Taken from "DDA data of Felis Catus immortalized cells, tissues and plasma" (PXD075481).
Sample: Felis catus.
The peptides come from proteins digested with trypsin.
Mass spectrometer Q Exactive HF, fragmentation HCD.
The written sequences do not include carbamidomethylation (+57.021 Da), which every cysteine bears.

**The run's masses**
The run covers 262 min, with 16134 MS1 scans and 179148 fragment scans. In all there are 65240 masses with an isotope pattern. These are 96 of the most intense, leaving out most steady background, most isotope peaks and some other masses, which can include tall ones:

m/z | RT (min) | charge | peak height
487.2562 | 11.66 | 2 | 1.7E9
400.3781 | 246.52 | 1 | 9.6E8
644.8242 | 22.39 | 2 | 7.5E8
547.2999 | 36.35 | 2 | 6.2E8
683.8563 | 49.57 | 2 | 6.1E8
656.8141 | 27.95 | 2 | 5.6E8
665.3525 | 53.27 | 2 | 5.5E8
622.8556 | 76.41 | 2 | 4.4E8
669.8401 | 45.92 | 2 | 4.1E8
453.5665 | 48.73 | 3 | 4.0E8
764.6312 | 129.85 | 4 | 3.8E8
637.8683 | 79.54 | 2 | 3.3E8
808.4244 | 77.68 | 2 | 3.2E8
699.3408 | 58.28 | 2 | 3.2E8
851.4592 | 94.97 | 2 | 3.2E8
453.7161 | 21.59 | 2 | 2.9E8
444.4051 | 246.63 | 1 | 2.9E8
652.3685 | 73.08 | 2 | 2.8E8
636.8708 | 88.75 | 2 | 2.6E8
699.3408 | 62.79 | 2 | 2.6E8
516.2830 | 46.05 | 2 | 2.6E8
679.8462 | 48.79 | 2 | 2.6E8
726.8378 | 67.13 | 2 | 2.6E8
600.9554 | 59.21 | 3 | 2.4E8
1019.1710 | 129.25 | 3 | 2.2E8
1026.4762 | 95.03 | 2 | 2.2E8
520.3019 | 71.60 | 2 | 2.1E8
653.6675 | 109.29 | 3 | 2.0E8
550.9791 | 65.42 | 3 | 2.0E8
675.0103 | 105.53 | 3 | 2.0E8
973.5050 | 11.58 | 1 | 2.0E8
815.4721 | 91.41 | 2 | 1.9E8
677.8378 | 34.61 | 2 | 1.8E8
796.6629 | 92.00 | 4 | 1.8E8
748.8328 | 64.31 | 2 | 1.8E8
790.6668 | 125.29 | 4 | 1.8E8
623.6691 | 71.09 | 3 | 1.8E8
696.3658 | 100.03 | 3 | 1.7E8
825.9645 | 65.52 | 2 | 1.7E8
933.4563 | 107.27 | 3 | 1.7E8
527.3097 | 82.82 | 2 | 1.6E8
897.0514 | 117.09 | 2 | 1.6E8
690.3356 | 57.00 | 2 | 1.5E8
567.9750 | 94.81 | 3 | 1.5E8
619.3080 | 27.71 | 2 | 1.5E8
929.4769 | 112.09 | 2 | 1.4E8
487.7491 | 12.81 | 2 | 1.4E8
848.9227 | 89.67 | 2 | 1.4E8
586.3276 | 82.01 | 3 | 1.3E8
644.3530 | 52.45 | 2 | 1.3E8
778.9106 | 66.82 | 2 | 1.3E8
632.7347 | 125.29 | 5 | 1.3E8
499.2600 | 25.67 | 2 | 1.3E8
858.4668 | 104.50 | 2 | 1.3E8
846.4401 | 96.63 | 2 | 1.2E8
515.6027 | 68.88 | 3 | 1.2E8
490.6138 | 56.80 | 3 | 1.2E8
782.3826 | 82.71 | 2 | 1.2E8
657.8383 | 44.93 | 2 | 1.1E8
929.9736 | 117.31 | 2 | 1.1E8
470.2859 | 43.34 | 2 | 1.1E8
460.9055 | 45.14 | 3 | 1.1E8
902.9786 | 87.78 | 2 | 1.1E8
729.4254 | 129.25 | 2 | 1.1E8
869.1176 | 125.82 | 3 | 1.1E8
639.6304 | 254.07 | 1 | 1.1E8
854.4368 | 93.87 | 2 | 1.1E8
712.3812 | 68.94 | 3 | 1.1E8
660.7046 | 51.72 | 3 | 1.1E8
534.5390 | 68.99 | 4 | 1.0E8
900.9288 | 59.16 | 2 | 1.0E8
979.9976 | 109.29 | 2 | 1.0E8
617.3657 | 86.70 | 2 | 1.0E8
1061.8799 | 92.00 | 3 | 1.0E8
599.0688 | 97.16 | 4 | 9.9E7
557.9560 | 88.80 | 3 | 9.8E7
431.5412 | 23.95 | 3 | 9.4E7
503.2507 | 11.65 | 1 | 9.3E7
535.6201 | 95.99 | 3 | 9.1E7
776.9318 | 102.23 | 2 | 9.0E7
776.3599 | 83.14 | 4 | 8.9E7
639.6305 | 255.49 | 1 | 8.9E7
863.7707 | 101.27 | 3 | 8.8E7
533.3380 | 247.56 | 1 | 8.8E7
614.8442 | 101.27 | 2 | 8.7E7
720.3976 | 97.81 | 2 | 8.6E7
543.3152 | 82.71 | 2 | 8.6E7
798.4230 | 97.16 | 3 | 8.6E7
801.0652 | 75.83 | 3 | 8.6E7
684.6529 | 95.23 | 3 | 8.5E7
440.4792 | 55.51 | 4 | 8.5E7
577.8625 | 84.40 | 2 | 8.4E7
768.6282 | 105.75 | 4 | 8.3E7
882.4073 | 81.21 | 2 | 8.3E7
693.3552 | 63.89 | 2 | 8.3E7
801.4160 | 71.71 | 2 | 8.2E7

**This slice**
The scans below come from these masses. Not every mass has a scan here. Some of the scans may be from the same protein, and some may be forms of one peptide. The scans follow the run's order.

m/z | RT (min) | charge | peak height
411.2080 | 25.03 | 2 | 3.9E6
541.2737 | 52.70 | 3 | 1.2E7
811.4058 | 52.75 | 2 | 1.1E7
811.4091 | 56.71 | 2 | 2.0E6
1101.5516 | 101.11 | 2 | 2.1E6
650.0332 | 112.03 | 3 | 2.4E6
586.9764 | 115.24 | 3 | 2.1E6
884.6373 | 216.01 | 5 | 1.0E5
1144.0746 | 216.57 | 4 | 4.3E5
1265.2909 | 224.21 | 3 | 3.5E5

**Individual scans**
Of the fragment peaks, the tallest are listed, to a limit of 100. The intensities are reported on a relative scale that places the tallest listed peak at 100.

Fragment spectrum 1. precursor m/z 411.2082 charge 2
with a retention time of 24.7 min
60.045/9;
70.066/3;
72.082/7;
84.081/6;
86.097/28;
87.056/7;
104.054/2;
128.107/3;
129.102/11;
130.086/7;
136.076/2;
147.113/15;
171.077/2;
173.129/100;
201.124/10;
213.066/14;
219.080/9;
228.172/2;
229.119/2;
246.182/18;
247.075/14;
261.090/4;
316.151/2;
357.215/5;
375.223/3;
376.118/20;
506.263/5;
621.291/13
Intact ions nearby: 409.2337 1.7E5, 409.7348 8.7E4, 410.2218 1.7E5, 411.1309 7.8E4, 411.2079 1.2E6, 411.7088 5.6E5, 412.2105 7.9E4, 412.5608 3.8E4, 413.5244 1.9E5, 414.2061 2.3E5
Best hit: SLDMEVK, probability 0.99
Source protein: SH3 domain containing GRB2 like 2, endophilin A1 (SH3GL2, A0ABI7Y6W3)
Explained peaks: a1 60.045 | imm. V 72.082 | imm. K-NH3 84.081 | imm. L/I 86.097 | imm. M 104.054 | y1-H2O 129.102 | y1-NH3 130.086 | y1 147.113 | a2 173.129 | b2 201.124 | internal-DM-CO 219.080 | y2-H2O 228.172 | internal-LD 229.119 | y2 246.182 | internal-DM 247.075 | internal-ME 261.090 | b3 316.151 | y3-H2O 357.215 | y3 375.223 | internal-DME 376.118 | y4 506.263 | y5 621.291

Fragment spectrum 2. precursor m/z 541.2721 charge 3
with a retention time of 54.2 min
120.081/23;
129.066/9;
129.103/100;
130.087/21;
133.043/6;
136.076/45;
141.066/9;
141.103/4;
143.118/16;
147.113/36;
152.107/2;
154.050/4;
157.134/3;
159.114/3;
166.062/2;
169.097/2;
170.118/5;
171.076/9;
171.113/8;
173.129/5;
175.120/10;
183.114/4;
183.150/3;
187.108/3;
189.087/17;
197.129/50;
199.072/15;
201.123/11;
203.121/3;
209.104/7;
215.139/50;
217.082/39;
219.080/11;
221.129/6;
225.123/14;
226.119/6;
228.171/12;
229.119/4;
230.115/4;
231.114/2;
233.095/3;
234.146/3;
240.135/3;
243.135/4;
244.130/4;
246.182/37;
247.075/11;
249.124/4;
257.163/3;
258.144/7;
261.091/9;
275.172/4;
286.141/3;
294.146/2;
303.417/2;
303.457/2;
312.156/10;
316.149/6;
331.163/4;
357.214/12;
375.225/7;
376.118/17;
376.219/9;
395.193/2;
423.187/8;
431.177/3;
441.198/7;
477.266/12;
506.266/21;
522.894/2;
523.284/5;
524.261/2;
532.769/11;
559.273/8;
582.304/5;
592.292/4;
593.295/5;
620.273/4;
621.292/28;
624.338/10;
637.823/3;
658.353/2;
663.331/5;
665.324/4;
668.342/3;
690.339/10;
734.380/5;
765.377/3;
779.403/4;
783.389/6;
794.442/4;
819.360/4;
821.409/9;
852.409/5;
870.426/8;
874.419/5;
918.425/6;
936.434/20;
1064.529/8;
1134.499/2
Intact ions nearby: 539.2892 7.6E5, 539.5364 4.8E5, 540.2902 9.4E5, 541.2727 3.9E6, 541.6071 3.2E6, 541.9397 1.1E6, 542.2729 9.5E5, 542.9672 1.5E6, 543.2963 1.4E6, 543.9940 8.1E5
Compared with scan 1, the neutral mass is about 800.39 Da heavier. Recurring here: that scan's y1, y2, y3, y4 and y5.
Best hit: ELSEVKDSLDMEVK, probability 0.99
Source protein: SH3 domain containing GRB2 like 2, endophilin A1 (SH3GL2, A0ABI7Y6W3)
Explained peaks: y1-H2O 129.103 | y1-NH3 130.087 | y1 147.113 | a2 215.139 | b2-H2O 225.123 | y2-H2O 228.171 | b2 243.135 | y2 246.182 | b3-H2O 312.156 | internal-SEV 316.149 | internal-KDS 331.163 | y3-H2O 357.214 | y3 375.225 | internal-DME 376.118 | internal-DSLD 431.177 | b4-H2O 441.198 | y4 506.266 | y9-NH3 2+ 524.261 | y9 2+ 532.769 | y10 2+ 582.304 | y5 621.292 | y11-H2O 2+ 637.823 | y12 2+ 690.339 | y6 734.380 | b7-H2O 783.389 | y7 821.409 | b8-H2O 870.426 | y8-H2O 918.425 | y8 936.434 | y9 1064.529

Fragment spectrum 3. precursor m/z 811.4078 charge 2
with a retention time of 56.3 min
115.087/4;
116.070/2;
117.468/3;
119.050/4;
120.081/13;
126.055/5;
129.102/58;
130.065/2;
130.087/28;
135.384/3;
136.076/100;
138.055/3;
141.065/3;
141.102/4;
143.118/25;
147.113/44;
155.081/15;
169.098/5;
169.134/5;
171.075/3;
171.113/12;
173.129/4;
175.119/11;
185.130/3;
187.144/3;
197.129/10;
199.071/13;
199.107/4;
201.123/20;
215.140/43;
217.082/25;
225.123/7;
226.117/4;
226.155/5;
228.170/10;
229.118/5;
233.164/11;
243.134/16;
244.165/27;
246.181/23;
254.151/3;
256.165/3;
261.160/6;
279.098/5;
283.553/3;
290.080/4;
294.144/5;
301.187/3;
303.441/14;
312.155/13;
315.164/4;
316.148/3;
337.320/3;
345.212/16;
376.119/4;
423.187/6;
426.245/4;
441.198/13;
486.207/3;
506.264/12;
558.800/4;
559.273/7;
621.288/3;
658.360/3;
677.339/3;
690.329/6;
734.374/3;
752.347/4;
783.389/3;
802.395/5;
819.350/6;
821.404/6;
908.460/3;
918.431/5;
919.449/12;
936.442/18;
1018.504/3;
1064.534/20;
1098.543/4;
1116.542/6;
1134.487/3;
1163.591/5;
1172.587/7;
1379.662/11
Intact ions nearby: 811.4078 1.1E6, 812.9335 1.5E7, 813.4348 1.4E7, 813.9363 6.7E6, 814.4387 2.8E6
Same neutral mass as scan 2, at another charge, but 2 min later. The peaks in common include that scan's y2, y4, y5, y6, y7, y8, y9 and y12 2+.
Best hit: ELSEVKDSLDMEVK, probability 0.99
Source protein: SH3 domain containing GRB2 like 2, endophilin A1 (SH3GL2, A0ABI7Y6W3)
Explained peaks: y1-H2O 129.102 | y1-NH3 130.087 | y1 147.113 | a2 215.140 | b2-H2O 225.123 | y2-H2O 228.170 | b2 243.134 | y2 246.181 | b3-H2O 312.155 | internal-SEV 316.148 | internal-DME 376.119 | b4-H2O 441.198 | y4 506.264 | y5 621.288 | y12 2+ 690.329 | y6 734.374 | b7-H2O 783.389 | parent-H2O 2+ 802.395 | y7 821.404 | y8-H2O 918.431 | y8 936.442 | y9 1064.534 | b10-H2O 1098.543 | b10 1116.542 | y10 1163.591 | y12 1379.662

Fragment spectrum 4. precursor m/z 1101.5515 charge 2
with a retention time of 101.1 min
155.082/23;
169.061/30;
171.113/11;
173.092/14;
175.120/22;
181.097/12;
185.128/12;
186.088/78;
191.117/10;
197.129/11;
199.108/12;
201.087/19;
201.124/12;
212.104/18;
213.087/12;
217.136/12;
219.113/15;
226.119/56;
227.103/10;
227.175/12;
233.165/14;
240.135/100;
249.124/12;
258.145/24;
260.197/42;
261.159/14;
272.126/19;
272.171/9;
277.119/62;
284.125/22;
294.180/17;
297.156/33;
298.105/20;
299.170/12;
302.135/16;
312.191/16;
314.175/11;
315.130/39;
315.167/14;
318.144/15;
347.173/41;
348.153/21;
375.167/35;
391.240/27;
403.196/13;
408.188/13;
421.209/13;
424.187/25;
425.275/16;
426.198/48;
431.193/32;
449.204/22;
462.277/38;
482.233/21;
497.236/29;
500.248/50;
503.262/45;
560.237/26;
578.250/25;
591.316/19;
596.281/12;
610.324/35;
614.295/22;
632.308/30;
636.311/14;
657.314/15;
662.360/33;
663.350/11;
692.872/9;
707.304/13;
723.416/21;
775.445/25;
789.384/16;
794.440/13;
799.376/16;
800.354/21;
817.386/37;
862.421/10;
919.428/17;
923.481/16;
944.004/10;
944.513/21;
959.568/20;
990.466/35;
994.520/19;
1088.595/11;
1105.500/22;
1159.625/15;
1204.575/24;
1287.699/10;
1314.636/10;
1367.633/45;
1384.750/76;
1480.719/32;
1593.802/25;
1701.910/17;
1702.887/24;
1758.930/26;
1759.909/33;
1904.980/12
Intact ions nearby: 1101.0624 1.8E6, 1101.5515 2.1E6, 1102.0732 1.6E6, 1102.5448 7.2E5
Best hit: GQEKGPGYPQAEALLAEAMLK as its M+1 isotope, probability 0.90
Source protein: SH3 domain containing GRB2 like 2, endophilin A1 (SH3GL2, A0ABI7Y6W3)
Explained peaks: b2-NH3 169.061 | b2 186.088 | internal-GPG 212.104 | y2 260.197 | internal-AEA 272.126 | internal-PQA 297.156 | b3-NH3 298.105 | b3 315.130 | internal-EKG 315.167 | internal-PGY 318.144 | internal-GPGY 375.167 | y3 391.240 | b4-NH3 426.198 | y4 462.277 | b5-H2O 482.233 | internal-PQAEA 497.236 | b5 500.248 | y5 591.316 | internal-PQAEAL 610.324 | internal-PGYPQA 614.295 | b7-H2O 636.311 | b13 2+ 657.314 | y6 662.360 | y13 2+ 692.872 | y7 775.445 | b8-H2O 799.376 | b8-NH3 800.354 | b8 817.386 | y18 2+ 944.004 | y18 2+ isotope 944.513 | y9 959.568 | y10 1088.595 | y11 1159.625 | y12 1287.699 | y13 1384.750 | b16-NH3 1593.802 | y16 1701.910 | y17 1758.930

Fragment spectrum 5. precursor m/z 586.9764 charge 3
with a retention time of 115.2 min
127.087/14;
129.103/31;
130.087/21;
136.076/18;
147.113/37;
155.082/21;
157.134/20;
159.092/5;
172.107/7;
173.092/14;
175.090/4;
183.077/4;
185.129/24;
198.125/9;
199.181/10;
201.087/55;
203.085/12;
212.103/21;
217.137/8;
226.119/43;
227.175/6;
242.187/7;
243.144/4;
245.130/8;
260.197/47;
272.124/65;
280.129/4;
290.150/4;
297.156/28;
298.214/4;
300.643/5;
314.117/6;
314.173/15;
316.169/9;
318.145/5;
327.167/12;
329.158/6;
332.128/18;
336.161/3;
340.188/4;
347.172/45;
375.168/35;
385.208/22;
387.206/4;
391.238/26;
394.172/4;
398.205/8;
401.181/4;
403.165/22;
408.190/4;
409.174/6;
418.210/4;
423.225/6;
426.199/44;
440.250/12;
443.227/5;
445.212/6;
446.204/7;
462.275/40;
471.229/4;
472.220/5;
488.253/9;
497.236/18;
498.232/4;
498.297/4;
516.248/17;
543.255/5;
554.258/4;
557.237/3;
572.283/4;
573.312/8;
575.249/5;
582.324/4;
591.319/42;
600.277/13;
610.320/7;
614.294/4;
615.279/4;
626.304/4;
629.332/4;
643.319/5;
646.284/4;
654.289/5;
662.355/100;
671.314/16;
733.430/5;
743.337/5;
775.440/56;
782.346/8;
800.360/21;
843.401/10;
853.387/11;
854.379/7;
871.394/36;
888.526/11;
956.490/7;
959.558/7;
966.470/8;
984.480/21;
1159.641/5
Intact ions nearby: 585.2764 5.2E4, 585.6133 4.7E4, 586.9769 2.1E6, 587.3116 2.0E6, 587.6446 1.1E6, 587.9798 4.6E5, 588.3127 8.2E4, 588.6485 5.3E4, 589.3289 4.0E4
Best hit: GPGYPQAEALLAEAMLK, probability 0.99
Source protein: SH3 domain containing GRB2 like 2, endophilin A1 (SH3GL2, A0ABI7Y6W3)
Explained peaks: a2 127.087 | y1-H2O 129.103 | y1-NH3 130.087 | imm. Y 136.076 | y1 147.113 | b2 155.082 | internal-AL-CO 157.134 | internal-AE-CO 173.092 | internal-AM-CO 175.090 | internal-AE-H2O 183.077 | internal-AL 185.129 | internal-PQ-CO 198.125 | internal-LL-CO 199.181 | internal-AE 201.087 | internal-AM 203.085 | b3 212.103 | internal-ML-CO 217.137 | internal-PQ 226.119 | internal-LL 227.175 | y2-H2O 242.187 | internal-ML 245.130 | y2 260.197 | internal-AEA 272.124 | internal-PQA 297.156 | internal-ALL 298.214 | internal-EAM-H2O 314.117 | internal-EAL 314.173 | internal-AML 316.169 | internal-PGY 318.145 | internal-EAM 332.128 | a4 347.172 | b4 375.168 | internal-AEAL 385.208 | y3 391.238 | internal-AEAM 403.165 | internal-PQAE 426.199 | internal-EAML 445.212 | internal-GYPQ 446.204 | y4 462.275 | b5 472.220 | internal-PQAEA 497.236 | internal-PGYPQ 543.255 | a6 572.283 | y5-H2O 573.312 | y5 591.319 | b6 600.277 | internal-PQAEAL 610.320 | internal-PGYPQA 614.294 | a7 643.319 | b7-NH3 654.289 | y6 662.355 | b7 671.314 | y7 775.440 | b8-H2O 782.346 | b8 800.360 | a9 843.401 | b9-H2O 853.387 | b9 871.394 | y8 888.526 | a10 956.490 | y9 959.558 | b10-H2O 966.470 | b10 984.480 | y11 1159.641

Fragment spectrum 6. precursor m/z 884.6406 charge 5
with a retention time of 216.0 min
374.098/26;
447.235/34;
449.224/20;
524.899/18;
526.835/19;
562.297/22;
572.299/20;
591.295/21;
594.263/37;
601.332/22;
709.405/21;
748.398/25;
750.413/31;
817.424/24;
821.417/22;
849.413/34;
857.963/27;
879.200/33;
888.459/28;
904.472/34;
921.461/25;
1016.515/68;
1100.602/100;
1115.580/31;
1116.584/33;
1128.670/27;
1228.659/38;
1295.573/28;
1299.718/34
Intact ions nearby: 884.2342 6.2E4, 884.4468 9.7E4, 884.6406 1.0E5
Best hit: FDESKEIAESSMFNLLEM(+15.99)DIEQVSQLSALVQAQLEYHK as its M+3 isotope, probability 0.40 or FDESKEIAESSM(+15.99)FNLLEMDIEQVSQLSALVQAQLEYHK as its M+3 isotope, probability 0.40 or FDESKEIAESSM(+15.99)FN(+0.98)LLEMDIEQVSQLSALVQAQLEYHK as its M+2 isotope, probability 0.05
Source protein: SH3 domain containing GRB2 like 2, endophilin A1 (SH3GL2, A0ABI7Y6W3)
Explained peaks for the first candidate: y3 447.235 | y15 3+ 572.299 | y13 2+ 750.413 | y6 817.424 | b7 849.413 | y15 2+ 857.963 | y7 888.459 | y8 1016.515 | y9 1115.580 | y9 isotope 1116.584 | y10 1228.659 | y11 1299.718

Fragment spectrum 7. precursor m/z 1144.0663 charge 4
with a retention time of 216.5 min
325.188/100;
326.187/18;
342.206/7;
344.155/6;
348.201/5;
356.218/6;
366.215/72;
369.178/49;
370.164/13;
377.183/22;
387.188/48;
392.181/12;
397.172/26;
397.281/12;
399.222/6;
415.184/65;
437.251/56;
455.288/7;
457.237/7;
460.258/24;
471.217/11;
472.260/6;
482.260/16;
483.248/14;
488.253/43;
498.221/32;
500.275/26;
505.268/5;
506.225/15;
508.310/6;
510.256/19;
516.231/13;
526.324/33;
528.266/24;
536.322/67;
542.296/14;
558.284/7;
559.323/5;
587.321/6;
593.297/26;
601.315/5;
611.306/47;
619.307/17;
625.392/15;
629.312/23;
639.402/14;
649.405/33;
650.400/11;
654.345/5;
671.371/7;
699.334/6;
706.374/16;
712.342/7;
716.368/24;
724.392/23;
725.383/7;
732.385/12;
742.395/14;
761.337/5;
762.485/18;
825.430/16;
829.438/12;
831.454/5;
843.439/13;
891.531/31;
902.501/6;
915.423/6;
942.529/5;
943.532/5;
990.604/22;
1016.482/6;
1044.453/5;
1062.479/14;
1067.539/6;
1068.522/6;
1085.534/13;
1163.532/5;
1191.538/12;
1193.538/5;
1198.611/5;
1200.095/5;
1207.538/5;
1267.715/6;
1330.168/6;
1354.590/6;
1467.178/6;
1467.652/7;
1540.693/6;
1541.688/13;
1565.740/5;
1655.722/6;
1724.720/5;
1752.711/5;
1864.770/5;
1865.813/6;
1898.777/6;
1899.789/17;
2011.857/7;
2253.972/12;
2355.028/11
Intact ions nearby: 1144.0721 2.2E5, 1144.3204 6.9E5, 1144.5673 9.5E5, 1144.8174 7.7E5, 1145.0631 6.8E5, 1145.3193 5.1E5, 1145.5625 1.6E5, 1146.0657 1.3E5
Best hit: EGDIITLTNQIDENWYEGMLHGQSGFFPINYVEILVALPH, probability 0.90
Source protein: SH3 domain containing GRB2 like 2, endophilin A1 (SH3GL2, A0ABI7Y6W3)
Explained peaks: internal-PIN 325.188 | internal-TNQ 344.155 | y3-H2O 348.201 | internal-EIL 356.218 | y3 366.215 | internal-NYV 377.183 | a4 387.188 | internal-YVE 392.181 | b4-H2O 397.172 | internal-ILVA 397.281 | internal-GDII 399.222 | b4 415.184 | y4 437.251 | internal-VEIL 455.288 | internal-LTNQ 457.237 | internal-NQID 471.217 | internal-FPIN 472.260 | internal-PINY 488.253 | a5 500.275 | internal-YVEI 505.268 | internal-NYVE 506.225 | b5-H2O 510.256 | b5 528.266 | y5 536.322 | internal-PINYV 587.321 | b6-H2O 611.306 | b6 629.312 | y6 649.405 | b7-H2O 724.392 | b7 742.395 | y7 762.485 | b8-H2O 825.430 | b8 843.439 | y8 891.531 | y9 990.604 | b10-H2O 1067.539 | b10-NH3 1068.522 | b10 1085.534 | b11 1198.611 | y11 1267.715

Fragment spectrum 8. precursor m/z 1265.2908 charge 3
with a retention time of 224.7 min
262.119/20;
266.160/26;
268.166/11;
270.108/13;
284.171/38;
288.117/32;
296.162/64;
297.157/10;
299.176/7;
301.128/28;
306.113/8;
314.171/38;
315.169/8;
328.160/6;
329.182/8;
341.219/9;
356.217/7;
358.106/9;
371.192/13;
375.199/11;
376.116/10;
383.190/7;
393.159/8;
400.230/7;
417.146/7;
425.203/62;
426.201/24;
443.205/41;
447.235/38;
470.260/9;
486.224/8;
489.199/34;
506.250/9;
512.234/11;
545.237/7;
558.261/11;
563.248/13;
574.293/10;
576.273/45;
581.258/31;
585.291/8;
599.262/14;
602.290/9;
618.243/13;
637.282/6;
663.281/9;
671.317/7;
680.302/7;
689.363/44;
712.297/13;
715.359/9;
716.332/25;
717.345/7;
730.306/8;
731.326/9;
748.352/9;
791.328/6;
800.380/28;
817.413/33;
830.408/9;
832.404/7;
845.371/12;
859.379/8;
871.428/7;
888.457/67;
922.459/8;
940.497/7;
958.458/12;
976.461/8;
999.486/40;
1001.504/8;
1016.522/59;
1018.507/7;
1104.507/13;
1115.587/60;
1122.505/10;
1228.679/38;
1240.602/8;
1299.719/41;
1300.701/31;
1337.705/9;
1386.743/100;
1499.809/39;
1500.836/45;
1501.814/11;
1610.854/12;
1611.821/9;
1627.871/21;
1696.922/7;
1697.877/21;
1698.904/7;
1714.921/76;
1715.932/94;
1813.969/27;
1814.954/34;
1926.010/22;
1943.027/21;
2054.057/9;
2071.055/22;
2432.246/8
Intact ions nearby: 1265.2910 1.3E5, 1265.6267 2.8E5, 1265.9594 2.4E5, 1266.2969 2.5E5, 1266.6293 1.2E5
Best hit: EIAESSMFNLLEMDIEQVSQLSALVQAQLEYHK, probability 0.99
Source protein: SH3 domain containing GRB2 like 2, endophilin A1 (SH3GL2, A0ABI7Y6W3)
Explained peaks: internal-FN 262.119 | y2-H2O 266.160 | internal-AES-H2O 270.108 | y2 284.171 | internal-AES 288.117 | b3-H2O 296.162 | internal-YH 301.128 | internal-SSM 306.113 | b3 314.171 | internal-QAQ 328.160 | internal-SQL 329.182 | internal-NLL 341.219 | internal-LLE 356.217 | internal-EMD-H2O 358.106 | internal-IEQ 371.192 | internal-FNL 375.199 | internal-EMD 376.116 | internal-MFN 393.159 | b4-H2O 425.203 | y3 447.235 | internal-NLLE 470.260 | internal-LEMD 489.199 | b5-H2O 512.234 | y4-H2O 558.261 | y4 576.273 | b6-H2O 599.262 | y5 689.363 | b7-H2O 730.306 | y6-NH3 800.380 | y6 817.413 | y7-NH3 871.428 | y7 888.457 | y8-NH3 999.486 | y8 1016.522 | b10-H2O 1104.507 | y9 1115.587 | b10 1122.505 | y10 1228.679 | y11 1299.719 | y12 1386.743 | y13 1499.809 | y14-NH3 1610.854 | y14 1627.871 | y15-H2O 1696.922 | y15-NH3 1697.877 | y15 1714.921 | y15 isotope 1715.932 | y16 1813.969 | y18-NH3 2054.057 | y18 2071.055

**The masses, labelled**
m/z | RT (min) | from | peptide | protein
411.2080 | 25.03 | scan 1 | SLDMEVK | SH3GL2
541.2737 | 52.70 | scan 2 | ELSEVKDSLDMEVK | SH3GL2
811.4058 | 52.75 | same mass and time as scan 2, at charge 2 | ELSEVKDSLDMEVK | SH3GL2
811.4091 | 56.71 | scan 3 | ELSEVKDSLDMEVK | SH3GL2
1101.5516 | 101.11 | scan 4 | GQEKGPGYPQAEALLAEAMLK as its M+1 isotope | SH3GL2
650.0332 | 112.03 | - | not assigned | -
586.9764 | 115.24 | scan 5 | GPGYPQAEALLAEAMLK | SH3GL2
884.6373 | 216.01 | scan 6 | FDESKEIAESSMFNLLEM(+15.99)DIEQVSQLSALVQAQLEYHK as its M+3 isotope (modification uncertain) | SH3GL2
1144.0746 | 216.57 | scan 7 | EGDIITLTNQIDENWYEGMLHGQSGFFPINYVEILVALPH | SH3GL2
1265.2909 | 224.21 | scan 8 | EIAESSMFNLLEMDIEQVSQLSALVQAQLEYHK | SH3GL2

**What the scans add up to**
- Scans 1, 2, 3, 4, 5, 6, 7 and 8: 7 peptides of SH3 domain containing GRB2 like 2, endophilin A1 (SH3GL2, A0ABI7Y6W3). These scans cover residues 89-109, 133-146, 200-237 and 323-362 of its 362 residues.